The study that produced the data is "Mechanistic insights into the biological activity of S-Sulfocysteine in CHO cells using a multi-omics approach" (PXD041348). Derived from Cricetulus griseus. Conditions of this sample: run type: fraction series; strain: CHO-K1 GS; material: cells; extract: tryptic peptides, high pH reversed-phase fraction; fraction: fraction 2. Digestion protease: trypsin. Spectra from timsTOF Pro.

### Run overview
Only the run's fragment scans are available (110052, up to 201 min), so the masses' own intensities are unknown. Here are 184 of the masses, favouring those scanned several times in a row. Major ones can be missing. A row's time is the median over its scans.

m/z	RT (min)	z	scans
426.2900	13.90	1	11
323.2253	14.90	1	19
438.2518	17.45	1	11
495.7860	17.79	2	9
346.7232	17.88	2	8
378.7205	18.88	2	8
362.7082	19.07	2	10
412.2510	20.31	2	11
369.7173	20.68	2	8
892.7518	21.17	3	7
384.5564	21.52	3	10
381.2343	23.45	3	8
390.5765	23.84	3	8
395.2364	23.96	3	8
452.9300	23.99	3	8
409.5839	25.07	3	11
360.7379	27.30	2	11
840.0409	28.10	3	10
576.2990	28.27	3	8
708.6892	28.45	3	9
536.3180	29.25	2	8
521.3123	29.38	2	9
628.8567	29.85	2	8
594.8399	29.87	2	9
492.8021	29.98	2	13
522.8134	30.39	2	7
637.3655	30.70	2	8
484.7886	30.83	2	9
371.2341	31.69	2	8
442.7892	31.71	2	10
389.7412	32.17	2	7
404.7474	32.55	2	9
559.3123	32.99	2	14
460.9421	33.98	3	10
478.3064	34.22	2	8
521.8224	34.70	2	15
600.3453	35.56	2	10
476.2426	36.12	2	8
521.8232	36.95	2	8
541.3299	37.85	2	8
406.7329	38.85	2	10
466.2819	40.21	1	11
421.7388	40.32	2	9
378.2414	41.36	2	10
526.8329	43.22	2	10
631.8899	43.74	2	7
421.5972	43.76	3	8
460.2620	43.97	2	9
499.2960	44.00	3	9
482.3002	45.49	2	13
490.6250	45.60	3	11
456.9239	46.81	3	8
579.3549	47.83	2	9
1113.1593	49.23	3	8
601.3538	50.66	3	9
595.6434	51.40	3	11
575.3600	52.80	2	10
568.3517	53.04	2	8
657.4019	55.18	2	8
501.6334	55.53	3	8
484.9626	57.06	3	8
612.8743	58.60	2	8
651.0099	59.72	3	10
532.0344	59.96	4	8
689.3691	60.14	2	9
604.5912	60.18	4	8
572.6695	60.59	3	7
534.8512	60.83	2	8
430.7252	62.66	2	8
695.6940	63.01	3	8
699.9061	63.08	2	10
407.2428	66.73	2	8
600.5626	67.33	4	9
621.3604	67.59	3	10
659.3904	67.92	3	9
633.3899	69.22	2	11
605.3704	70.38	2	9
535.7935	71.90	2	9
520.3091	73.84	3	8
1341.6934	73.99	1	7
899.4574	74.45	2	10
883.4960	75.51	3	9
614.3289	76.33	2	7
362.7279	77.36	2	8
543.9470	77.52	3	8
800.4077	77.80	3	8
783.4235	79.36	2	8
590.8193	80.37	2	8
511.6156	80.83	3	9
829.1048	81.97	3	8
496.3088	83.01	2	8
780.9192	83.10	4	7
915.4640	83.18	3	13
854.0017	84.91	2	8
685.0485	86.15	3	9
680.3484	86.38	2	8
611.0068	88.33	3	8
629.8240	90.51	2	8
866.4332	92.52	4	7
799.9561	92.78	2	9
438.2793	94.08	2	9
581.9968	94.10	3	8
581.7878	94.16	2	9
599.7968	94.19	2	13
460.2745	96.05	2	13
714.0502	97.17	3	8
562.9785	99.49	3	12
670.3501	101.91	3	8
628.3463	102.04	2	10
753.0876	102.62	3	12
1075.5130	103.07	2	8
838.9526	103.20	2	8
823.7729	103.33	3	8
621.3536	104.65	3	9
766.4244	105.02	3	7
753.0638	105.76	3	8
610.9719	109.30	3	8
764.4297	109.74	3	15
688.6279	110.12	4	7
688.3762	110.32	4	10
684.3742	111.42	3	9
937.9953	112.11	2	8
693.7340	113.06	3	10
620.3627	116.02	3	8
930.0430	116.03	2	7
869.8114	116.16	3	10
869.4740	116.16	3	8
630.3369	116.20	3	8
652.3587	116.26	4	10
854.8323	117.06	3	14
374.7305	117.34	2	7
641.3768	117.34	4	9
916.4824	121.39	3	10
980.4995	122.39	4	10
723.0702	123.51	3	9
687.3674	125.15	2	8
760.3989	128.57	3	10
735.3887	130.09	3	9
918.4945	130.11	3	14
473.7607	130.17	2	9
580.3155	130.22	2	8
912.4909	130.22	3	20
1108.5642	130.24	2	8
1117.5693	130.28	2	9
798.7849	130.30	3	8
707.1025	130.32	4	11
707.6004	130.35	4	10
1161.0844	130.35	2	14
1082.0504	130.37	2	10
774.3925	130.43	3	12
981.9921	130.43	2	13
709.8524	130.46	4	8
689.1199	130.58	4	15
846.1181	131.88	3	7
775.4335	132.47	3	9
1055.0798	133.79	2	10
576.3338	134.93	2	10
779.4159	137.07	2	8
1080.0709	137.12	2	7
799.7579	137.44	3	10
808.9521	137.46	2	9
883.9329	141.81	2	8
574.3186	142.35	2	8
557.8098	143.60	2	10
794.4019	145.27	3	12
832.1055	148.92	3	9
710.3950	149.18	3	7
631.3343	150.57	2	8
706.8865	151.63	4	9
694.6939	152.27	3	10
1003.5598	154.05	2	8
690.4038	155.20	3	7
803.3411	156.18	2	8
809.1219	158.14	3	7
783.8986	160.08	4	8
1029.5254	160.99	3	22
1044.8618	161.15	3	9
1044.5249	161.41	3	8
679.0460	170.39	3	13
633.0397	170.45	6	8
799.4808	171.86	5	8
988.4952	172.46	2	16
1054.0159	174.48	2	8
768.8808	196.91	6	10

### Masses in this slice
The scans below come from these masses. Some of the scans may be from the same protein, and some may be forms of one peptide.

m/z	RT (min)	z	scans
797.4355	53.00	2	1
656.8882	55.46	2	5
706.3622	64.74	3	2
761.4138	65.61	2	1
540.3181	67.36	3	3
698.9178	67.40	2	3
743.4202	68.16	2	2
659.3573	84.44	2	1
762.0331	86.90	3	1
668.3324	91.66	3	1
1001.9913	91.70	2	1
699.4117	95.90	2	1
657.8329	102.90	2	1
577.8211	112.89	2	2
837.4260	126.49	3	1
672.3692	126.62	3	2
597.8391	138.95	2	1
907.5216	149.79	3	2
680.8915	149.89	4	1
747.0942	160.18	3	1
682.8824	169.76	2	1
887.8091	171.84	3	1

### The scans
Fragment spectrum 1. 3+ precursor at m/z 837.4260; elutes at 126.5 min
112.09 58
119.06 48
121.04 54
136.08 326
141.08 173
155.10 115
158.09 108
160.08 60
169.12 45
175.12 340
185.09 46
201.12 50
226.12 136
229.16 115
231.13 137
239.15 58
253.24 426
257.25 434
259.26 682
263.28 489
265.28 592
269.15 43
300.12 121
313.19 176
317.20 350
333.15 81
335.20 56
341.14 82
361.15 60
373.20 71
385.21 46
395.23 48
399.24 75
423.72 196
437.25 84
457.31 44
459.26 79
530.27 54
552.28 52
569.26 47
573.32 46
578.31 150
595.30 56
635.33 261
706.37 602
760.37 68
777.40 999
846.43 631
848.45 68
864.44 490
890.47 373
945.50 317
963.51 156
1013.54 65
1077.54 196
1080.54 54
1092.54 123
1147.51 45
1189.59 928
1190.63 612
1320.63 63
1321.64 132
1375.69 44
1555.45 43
Proposed sequence: (+304.21)-DSAGAASVNLMPSDLPQDVYR (near certain)
Marked peaks:
777.40 b6
1189.59 y10
846.43 b7-H2O
1190.63 b10
706.37 b5
864.44 b7
890.47 y7
175.12 y1
136.08 imm Y
945.50 b8-H2O
635.33 b4
1077.54 b9
963.51 b8
578.31 b3
226.12 internal-PQ
1092.54 y9
158.09 y1-NH3
437.25 y3
760.37 y6-NH3
1320.63 y11
595.30 y10++
552.28 y4
185.09 internal-PS

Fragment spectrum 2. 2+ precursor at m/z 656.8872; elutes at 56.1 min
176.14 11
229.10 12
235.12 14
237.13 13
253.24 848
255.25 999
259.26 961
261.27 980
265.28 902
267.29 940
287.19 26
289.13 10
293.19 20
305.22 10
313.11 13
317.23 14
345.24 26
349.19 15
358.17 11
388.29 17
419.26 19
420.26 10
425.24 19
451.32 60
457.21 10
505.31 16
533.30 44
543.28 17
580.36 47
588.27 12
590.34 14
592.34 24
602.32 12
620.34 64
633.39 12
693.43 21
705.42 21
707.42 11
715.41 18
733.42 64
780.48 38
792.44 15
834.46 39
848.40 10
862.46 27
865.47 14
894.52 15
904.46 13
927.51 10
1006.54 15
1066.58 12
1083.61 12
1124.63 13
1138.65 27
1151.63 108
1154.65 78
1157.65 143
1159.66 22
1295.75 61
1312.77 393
Proposed sequence: (+304.21)-GGNLSEK(+304.21) (likely); else (+304.21)-GGNSLEK(+304.21) (long shot)
Marked peaks (top candidate):
1312.77 prec
733.42 b5
451.32 y1
580.36 y2
533.30 b3
834.46 a6
780.48 y4
862.46 b6
705.42 a5
419.26 b2
715.41 b5-H2O
505.31 a3
894.52 y5

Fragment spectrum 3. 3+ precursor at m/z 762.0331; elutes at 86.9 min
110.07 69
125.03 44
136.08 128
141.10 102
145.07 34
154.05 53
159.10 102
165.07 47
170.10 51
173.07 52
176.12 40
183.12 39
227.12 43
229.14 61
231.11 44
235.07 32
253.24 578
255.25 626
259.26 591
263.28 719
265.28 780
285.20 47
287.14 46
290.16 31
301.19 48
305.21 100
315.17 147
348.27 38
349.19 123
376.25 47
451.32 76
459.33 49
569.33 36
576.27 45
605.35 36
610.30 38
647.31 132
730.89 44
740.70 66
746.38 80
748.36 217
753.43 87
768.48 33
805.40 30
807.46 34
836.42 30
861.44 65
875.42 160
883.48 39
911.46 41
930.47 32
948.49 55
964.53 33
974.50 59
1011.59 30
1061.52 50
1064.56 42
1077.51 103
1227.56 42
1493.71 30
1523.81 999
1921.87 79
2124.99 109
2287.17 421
Proposed sequence: (+304.21)-APC(+57.02)DLSM(+15.99)QSVEVAGTDGAR (very likely)
Marked peaks:
748.36 b4
875.42 y9
647.31 y7
1077.51 b7-H2O
746.38 y8
740.70 prec-CH4SO+++
861.44 b5
974.50 y10
948.49 b6
1061.52 y11
376.25 b1
576.27 y6
930.47 b6-H2O

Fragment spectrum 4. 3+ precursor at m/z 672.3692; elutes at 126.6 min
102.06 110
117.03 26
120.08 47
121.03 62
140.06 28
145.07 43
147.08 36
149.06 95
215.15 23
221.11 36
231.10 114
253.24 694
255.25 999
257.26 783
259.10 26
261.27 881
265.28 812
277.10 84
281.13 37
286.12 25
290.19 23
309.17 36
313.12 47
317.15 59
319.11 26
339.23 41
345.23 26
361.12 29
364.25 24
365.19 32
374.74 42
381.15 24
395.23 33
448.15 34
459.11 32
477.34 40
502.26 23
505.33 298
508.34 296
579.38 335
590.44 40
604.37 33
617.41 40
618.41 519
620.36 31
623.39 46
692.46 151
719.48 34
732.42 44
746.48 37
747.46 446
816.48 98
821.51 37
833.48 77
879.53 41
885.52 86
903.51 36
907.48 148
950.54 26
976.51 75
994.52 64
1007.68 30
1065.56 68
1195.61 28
Proposed sequence: (+304.21)-SLLEC(+57.02)SAEEIAGK(+304.21) (near certain)
Marked peaks:
618.41 b3
747.46 b4
579.38 y3
505.33 b2
508.34 y2
692.46 y4
907.48 b5
102.06 imm E
976.51 b6-H2O
1065.56 b7
994.52 b6
477.34 a2
821.51 y5
950.54 y6
319.11 internal-C(+57.02)SA
364.25 a1
290.19 y3++

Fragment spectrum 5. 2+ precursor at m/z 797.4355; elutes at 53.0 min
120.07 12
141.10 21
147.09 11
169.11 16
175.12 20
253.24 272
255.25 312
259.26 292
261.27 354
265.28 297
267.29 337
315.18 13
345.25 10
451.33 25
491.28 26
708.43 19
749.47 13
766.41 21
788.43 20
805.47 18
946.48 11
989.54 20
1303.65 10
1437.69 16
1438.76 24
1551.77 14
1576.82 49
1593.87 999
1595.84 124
Proposed sequence: (+304.21)-GEGGPSPAGEK(+304.21) (very likely)
Marked peaks:
1593.87 prec
491.28 b2
989.54 y7
788.43 prec-H2O++
708.43 y4
805.47 y5

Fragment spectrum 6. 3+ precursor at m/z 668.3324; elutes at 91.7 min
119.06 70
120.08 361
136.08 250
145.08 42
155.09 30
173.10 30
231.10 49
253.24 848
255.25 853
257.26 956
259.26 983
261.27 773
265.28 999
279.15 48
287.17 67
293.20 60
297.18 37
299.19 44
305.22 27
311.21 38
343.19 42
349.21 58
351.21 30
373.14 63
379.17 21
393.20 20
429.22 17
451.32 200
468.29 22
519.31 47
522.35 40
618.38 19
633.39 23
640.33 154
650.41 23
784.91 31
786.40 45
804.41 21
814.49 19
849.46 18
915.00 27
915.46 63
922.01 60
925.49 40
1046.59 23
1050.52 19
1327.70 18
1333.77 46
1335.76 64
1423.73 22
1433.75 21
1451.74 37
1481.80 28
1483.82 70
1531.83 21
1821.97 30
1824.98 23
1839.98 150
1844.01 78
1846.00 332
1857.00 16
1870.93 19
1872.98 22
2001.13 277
Proposed sequence: (+304.21)-YGDFQYC(+57.02)DQAK(+304.21) (very likely)
Marked peaks:
120.08 imm F
136.08 imm Y
451.32 y1
640.33 b3
915.46 b5
925.49 y5
522.35 y2
305.22 cleaved tag
650.41 y3
633.39 y3-NH3
468.29 b1

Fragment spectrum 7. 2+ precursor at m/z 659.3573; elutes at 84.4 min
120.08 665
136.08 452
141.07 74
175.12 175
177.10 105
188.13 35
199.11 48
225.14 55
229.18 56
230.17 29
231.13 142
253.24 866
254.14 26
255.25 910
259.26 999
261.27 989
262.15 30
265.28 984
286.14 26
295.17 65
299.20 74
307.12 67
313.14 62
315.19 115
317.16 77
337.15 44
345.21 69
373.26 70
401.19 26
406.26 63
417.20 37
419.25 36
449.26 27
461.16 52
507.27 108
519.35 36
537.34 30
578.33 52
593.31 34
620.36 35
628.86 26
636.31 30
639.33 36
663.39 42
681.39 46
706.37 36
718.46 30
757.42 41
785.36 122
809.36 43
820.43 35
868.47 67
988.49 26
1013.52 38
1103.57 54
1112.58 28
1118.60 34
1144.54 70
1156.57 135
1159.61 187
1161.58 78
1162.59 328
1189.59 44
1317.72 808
Proposed sequence: (+304.21)-TLYEGFQR (near certain)
Marked peaks:
1317.72 prec
120.08 imm F
136.08 imm Y
175.12 y1
507.27 y4
868.47 b5
406.26 b1
519.35 b2
636.31 y5
254.14 y4++

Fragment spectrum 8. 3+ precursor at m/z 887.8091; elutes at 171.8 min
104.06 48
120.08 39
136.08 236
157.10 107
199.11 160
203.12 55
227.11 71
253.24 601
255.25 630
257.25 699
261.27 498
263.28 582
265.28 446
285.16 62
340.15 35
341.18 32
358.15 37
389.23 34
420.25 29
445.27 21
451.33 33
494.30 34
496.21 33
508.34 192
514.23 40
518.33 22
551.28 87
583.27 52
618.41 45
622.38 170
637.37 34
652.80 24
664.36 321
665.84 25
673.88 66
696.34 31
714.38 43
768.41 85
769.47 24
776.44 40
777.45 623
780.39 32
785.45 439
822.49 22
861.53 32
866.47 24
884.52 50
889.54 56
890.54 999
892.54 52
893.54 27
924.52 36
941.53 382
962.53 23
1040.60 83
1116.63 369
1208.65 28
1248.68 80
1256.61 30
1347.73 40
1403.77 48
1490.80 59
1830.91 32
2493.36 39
Proposed sequence: (+304.21)-DMIILPEMVGSMVGVYNGK(+304.21) (near certain)
Marked peaks:
890.54 b5
777.45 b4
785.45 y4
941.53 y6
1116.63 b7
664.36 b3
136.08 imm Y
508.34 y2
622.38 y3
157.10 internal-VG
551.28 b2
768.41 y4-NH3
1040.60 y7
1490.80 b11
884.52 y5
104.06 imm M
1403.77 b10
514.23 internal-PEMVG
358.15 internal-PEM
924.52 y6-NH3
451.33 y1
420.25 b1

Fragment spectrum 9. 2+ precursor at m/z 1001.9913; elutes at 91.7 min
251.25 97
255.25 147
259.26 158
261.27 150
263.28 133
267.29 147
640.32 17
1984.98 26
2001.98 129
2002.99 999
Proposed sequence: (+304.21)-YGDFQYC(+57.02)DQAK(+304.21) (toss-up)
Marked peaks:
2002.99 prec
640.32 b3

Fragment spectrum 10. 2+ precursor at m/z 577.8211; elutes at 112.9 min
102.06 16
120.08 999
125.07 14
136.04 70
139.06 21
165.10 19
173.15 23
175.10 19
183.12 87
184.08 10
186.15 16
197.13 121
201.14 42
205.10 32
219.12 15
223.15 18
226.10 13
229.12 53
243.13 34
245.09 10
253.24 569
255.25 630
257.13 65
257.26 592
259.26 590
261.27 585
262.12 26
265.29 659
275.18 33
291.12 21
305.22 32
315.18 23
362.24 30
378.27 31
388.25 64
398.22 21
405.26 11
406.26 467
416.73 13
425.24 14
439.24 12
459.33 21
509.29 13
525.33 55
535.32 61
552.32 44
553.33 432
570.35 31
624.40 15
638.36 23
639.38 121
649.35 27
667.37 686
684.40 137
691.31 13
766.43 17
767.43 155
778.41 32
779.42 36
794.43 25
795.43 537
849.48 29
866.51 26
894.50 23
Proposed sequence: (+304.21)-TFNQVEI (very likely)
Marked peaks:
120.08 imm F
667.37 b3
795.43 b4
406.26 b1
553.33 b2
767.43 a4
639.38 a3
535.32 b2-H2O
525.33 a2
243.13 y2-H2O
778.41 b4-NH3
378.27 a1
894.50 b5

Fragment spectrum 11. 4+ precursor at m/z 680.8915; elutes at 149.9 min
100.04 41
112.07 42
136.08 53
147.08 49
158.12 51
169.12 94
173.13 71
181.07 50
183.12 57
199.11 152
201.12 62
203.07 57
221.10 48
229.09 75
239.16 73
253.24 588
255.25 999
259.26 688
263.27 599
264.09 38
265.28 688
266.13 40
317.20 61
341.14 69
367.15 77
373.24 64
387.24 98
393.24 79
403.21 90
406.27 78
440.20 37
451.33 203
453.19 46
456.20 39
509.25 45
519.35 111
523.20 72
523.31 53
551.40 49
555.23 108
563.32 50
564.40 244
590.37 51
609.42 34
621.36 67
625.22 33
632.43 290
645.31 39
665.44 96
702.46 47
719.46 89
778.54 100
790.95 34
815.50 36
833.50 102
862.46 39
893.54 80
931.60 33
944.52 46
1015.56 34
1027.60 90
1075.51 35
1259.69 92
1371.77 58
Proposed sequence: (+304.21)-TILSNQTVNIPENVDITLK(+304.21) (very likely)
Marked peaks:
632.43 b3
564.40 y2
451.33 y1
519.35 b2
833.50 b5
778.54 y4
665.44 y3
719.46 b4
406.27 b1
1371.77 b10-NH3
944.52 y14++
815.50 b5-H2O

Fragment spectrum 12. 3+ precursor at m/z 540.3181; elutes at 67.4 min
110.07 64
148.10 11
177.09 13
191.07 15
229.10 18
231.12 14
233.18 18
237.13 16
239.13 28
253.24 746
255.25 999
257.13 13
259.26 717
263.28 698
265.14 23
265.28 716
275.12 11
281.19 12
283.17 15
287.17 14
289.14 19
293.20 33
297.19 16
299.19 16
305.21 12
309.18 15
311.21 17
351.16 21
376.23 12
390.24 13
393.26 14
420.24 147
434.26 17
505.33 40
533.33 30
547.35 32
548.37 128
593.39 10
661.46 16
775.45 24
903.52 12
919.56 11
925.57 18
Proposed sequence: no reliable match

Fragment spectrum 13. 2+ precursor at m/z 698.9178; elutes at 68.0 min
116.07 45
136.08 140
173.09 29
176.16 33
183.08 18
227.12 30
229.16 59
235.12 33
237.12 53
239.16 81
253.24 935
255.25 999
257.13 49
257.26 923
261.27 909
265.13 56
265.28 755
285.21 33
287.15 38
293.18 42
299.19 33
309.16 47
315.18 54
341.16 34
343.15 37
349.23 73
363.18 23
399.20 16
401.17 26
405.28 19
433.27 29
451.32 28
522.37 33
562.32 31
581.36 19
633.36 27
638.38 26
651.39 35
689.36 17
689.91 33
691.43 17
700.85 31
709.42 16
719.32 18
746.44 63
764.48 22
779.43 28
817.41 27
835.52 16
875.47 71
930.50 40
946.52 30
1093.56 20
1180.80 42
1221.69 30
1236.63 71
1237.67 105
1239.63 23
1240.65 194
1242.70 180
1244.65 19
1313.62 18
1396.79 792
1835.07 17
Proposed sequence: (+304.21)-QEALEAK(+304.21) (very likely)
Marked peaks:
875.47 b5
746.44 b4
651.39 y3
689.91 prec-H2O++
562.32 b2
946.52 b6
433.27 b1
451.32 y1
633.36 b3
764.48 y4
405.28 a1
835.52 y5

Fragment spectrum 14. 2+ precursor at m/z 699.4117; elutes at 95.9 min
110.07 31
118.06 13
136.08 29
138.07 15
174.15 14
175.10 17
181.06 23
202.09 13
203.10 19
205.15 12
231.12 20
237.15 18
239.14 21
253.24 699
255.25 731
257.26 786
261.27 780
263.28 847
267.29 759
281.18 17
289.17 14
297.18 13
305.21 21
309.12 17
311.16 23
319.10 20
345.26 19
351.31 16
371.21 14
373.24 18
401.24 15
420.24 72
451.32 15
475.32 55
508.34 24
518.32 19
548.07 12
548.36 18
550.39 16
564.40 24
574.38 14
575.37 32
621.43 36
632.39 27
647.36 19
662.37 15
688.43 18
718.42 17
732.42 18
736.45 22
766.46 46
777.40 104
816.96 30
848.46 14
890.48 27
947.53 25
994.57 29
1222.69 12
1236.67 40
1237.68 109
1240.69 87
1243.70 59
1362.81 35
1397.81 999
Proposed sequence: (+304.21)-DLEDLGK(+304.21) (very likely)
Marked peaks:
1397.81 prec
777.40 b4
420.24 b1
621.43 y3
890.48 b5
508.34 y2
736.45 y4
451.32 y1
662.37 b3
848.46 y5-NH3

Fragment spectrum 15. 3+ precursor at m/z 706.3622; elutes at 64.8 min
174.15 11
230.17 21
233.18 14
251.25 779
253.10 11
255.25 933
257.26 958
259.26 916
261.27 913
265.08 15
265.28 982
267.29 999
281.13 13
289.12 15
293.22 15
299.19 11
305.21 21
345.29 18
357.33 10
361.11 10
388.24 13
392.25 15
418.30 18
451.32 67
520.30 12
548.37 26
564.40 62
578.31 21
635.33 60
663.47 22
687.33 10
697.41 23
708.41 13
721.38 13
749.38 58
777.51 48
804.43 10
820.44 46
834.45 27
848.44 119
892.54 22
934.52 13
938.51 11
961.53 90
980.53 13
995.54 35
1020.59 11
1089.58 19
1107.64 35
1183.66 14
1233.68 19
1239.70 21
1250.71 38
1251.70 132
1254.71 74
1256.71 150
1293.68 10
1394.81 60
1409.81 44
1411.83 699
Proposed sequence: (+304.21)-TGDC(+57.02)QAGSLQSC(+57.02)PK(+304.21) (toss-up)
Marked peaks:
451.32 y1
548.37 y2
578.31 b3
305.21 cleaved tag
1233.68 y9-H2O
708.41 y3

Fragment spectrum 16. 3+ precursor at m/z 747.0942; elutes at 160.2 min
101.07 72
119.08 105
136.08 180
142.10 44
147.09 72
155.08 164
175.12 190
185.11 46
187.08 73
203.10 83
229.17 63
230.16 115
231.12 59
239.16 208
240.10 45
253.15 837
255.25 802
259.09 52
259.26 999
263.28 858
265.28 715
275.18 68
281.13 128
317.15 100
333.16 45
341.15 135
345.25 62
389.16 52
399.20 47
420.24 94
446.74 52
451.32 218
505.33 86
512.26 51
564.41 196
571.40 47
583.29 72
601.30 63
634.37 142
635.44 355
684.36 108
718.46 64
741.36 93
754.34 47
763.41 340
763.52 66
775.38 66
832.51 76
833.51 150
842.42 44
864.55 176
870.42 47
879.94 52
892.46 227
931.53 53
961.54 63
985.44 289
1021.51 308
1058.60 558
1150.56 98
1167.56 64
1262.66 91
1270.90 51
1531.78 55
Proposed sequence: (+304.21)-SLEEEEQLLTQALK(+304.21) (near certain)
Marked peaks:
635.44 y3
763.41 b4
1021.51 b6
892.46 b5
451.32 y1
564.41 y2
864.55 y5
634.37 b3
1262.66 b8
505.33 b2
101.07 imm Q

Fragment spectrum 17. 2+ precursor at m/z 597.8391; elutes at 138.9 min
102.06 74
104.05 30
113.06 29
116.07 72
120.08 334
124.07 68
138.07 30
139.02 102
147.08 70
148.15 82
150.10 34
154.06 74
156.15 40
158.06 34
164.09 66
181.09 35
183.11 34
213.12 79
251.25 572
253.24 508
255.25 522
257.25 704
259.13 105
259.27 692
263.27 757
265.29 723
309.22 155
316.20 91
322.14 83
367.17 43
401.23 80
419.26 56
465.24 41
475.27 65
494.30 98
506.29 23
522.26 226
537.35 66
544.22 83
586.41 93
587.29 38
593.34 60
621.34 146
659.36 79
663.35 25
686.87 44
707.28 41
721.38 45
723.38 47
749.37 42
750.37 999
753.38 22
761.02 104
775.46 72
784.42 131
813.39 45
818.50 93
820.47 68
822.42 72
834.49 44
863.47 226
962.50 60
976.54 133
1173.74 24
Proposed sequence: (+304.21)-C(+57.02)GVEIISL (very likely)
Marked peaks:
750.37 b4
522.26 b2
863.47 b5
621.34 b3
976.54 b6
593.34 a3
465.24 b1

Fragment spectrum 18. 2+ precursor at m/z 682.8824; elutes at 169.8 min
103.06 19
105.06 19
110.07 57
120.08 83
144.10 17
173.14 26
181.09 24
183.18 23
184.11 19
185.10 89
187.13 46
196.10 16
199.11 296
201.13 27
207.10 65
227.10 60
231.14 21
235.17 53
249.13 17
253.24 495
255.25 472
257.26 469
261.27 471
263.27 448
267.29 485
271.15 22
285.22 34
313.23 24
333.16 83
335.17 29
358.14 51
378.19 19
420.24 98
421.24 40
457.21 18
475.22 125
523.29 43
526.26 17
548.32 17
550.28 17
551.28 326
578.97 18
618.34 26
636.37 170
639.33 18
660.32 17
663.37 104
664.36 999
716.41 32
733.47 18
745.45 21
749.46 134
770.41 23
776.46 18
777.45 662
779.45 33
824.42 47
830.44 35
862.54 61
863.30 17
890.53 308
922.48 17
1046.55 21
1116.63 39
Relative to scan 8, this peptide measures about 1296.66 Da lighter. Recurring here: that scan's b1, b2, b3, b4, b5 and b7.
Proposed sequence: (+304.21)-DMIILPEMV (very likely)
Marked peaks:
664.36 b3
777.45 b4
551.28 b2
890.53 b5
636.37 a3
749.46 a4
475.22 y4
420.24 b1
862.54 a5
358.14 internal-PEM
523.29 a2
1116.63 b7
457.21 y4-H2O
249.13 y2

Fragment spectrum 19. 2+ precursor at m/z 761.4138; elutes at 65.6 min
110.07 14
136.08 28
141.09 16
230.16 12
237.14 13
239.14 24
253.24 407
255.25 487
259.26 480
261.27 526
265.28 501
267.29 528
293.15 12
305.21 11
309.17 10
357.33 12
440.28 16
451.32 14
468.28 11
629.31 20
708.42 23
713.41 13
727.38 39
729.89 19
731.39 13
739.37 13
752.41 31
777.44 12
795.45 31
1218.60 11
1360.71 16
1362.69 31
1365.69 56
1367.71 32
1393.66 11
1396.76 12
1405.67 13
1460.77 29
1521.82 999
Proposed sequence: (+304.21)-YC(+57.02)VSQEK(+304.21) (very likely)
Marked peaks:
1521.82 prec
727.38 b3
752.41 prec-H2O++
795.45 y4
136.08 imm Y
708.42 y3
440.28 a1
777.44 y4-H2O
305.21 cleaved tag
468.28 b1

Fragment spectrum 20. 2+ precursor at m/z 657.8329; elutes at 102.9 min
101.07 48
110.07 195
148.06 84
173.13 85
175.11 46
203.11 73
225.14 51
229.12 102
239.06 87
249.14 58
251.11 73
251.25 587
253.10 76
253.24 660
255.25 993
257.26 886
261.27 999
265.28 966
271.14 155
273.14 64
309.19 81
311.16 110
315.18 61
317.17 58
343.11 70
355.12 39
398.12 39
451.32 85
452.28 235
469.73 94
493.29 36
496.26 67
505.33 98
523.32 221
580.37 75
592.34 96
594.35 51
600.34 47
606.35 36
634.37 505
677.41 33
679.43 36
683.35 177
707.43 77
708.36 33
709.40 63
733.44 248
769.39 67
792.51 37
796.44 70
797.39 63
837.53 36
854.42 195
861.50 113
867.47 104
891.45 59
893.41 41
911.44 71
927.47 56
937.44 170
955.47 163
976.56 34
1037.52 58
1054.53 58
Proposed sequence: (+304.21)-FAC(+57.02)NGTVIE (very likely)
Marked peaks:
452.28 b1
523.32 b2
854.42 b5
683.35 b3
937.44 b6-H2O
955.47 b6
148.06 y1
769.39 a4
797.39 b4
1054.53 b7
927.47 a6

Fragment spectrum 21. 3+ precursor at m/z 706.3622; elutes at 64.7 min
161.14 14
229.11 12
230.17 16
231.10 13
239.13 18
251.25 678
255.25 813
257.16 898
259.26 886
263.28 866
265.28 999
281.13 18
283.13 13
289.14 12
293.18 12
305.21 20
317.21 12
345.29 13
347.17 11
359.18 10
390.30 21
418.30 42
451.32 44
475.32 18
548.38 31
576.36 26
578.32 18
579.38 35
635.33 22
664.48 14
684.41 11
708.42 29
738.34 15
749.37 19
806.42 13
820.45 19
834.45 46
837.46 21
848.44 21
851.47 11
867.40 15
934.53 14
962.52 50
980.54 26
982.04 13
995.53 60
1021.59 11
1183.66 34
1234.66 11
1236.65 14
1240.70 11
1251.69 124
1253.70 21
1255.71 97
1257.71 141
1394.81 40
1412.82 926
Proposed sequence: (+304.21)-TGDC(+57.02)QAGSLQSC(+57.02)PK(+304.21) (very likely)
Marked peaks:
1251.69 y9
451.32 y1
548.38 y2
708.42 y3
305.21 cleaved tag
578.32 b3
738.34 b4
1234.66 y9-NH3

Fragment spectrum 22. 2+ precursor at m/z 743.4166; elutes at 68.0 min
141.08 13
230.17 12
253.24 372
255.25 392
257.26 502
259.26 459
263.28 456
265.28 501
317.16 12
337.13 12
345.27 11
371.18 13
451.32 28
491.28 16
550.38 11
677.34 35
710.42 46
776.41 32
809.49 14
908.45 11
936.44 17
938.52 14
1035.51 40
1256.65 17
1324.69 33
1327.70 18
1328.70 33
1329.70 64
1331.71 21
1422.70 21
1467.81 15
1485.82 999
Proposed sequence: (+304.21)-GEGEVC(+57.02)VK(+304.21) (very likely)
Marked peaks:
1485.82 prec
710.42 y3
1035.51 b7
677.34 b4
776.41 b5
451.32 y1
936.44 b6
491.28 b2
809.49 y4
938.52 y5
550.38 y2
908.45 a6

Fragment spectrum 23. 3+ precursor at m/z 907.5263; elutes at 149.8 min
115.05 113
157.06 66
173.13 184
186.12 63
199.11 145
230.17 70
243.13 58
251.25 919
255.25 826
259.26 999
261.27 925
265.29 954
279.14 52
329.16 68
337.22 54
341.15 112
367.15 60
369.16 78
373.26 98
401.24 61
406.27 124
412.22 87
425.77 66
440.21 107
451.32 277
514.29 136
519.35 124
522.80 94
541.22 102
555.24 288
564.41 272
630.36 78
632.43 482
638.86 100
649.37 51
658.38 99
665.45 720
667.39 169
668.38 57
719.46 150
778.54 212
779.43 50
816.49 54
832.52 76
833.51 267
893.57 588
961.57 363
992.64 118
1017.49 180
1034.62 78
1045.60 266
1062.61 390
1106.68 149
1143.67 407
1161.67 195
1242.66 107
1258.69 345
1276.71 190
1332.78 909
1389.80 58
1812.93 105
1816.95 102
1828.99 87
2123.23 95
Same neutral mass as scan 11, in a different charge state and at about the same time. The peaks in common include that scan's b2, b3, b4, b5, y1, y2, y3 and y4.
Proposed sequence: (+304.21)-TILSNQTVNIPENVDITLK(+304.21) (near certain)
Marked peaks:
1332.78 y9
665.45 y3
893.57 y5
632.43 b3
1143.67 b8-H2O
1062.61 b7
961.57 b6
1258.69 b9-NH3
555.24 internal-PENVD
451.32 y1
564.41 y2
833.51 b5
1045.60 b7-NH3
778.54 y4
1161.67 b8
719.46 b4
1106.68 y7
519.35 b2
406.27 b1
992.64 y6
341.15 internal-PEN
440.21 internal-PENV
658.38 y9-NH3++
1034.62 a7
816.49 b5-NH3

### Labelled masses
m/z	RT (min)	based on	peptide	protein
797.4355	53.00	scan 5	(+304.21)-GEGGPSPAGEK(+304.21)	Itprid2
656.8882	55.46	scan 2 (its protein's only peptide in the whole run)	(+304.21)-GGNLSEK(+304.21) (uncertain)	Kyphoscoliosis peptidase (G3HD27), if the peptide is right (rests on one peptide)
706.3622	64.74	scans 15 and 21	(+304.21)-TGDC(+57.02)QAGSLQSC(+57.02)PK(+304.21)	Chaf1a
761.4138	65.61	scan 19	(+304.21)-YC(+57.02)VSQEK(+304.21)	E3 ubiquitin-protein ligase (A0A061IR71)
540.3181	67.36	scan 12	unknown	-
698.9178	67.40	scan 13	(+304.21)-QEALEAK(+304.21)	Chaf1a
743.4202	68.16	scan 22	(+304.21)-GEGEVC(+57.02)VK(+304.21)	Long-chain-fatty-acid--CoA ligase (G3I8X2)
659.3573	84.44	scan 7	(+304.21)-TLYEGFQR	Long-chain-fatty-acid--CoA ligase (G3I8X2)
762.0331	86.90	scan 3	(+304.21)-APC(+57.02)DLSM(+15.99)QSVEVAGTDGAR	Long-chain-fatty-acid--CoA ligase (G3I8X2)
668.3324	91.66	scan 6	(+304.21)-YGDFQYC(+57.02)DQAK(+304.21)	E3 ubiquitin-protein ligase (A0A061IR71)
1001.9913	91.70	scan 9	(+304.21)-YGDFQYC(+57.02)DQAK(+304.21) (uncertain)	E3 ubiquitin-protein ligase (A0A061IR71), if the peptide is right
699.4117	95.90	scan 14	(+304.21)-DLEDLGK(+304.21)	Long-chain-fatty-acid--CoA ligase (G3I8X2)
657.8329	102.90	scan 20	(+304.21)-FAC(+57.02)NGTVIE	Eif1
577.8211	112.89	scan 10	(+304.21)-TFNQVEI	Rps15
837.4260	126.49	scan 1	(+304.21)-DSAGAASVNLMPSDLPQDVYR	DNA-directed RNA polymerase (G3HF40)
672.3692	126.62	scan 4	(+304.21)-SLLEC(+57.02)SAEEIAGK(+304.21)	E3 ubiquitin-protein ligase (A0A061IR71)
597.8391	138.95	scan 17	(+304.21)-C(+57.02)GVEIISL	Long-chain-fatty-acid--CoA ligase (G3I8X2)
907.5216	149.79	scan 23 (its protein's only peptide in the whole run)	(+304.21)-TILSNQTVNIPENVDITLK(+304.21)	Large ribosomal subunit protein uL6 (G3I1I7) (rests on one peptide)
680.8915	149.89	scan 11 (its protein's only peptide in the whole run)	(+304.21)-TILSNQTVNIPENVDITLK(+304.21)	Large ribosomal subunit protein uL6 (G3I1I7) (rests on one peptide)
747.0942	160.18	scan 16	(+304.21)-SLEEEEQLLTQALK(+304.21)	DNA-directed RNA polymerase (G3HF40)
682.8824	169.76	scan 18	(+304.21)-DMIILPEMV	Rps15
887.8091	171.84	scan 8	(+304.21)-DMIILPEMVGSMVGVYNGK(+304.21)	Rps15

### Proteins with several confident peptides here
- Scans 1 and 16: 2 peptides of DNA-directed RNA polymerase (I79_009193, G3HF40). These scans cover residues 151-164 and 905-925 of its 1232 residues.
- Scans 3, 7, 14, 17 and 22: 5 peptides of Long-chain-fatty-acid--CoA ligase (I79_020004, G3I8X2). These scans cover residues 53-71, 91-98, 241-248, 250-256 and 530-537 of its 724 residues.
- Scans 4, 6 and 19: 3 peptides of E3 ubiquitin-protein ligase (H671_1g1501, A0A061IR71). These scans cover residues 15-27, 274-284 and 634-640 of its 1498 residues. Scan 9 may belong here too.
- Scans 8, 10 and 18: 3 peptides of 40S ribosomal protein S15 (Rps15, A0A8C2LFJ8). These scans cover residues 87-112 of its 150 residues.
- Scans 13 and 21: 2 peptides of Chromatin assembly factor 1 subunit A (Chaf1a, G3HCF9). These scans cover residues 173-186 and 377-383 of its 887 residues. Scan 15 may belong here too.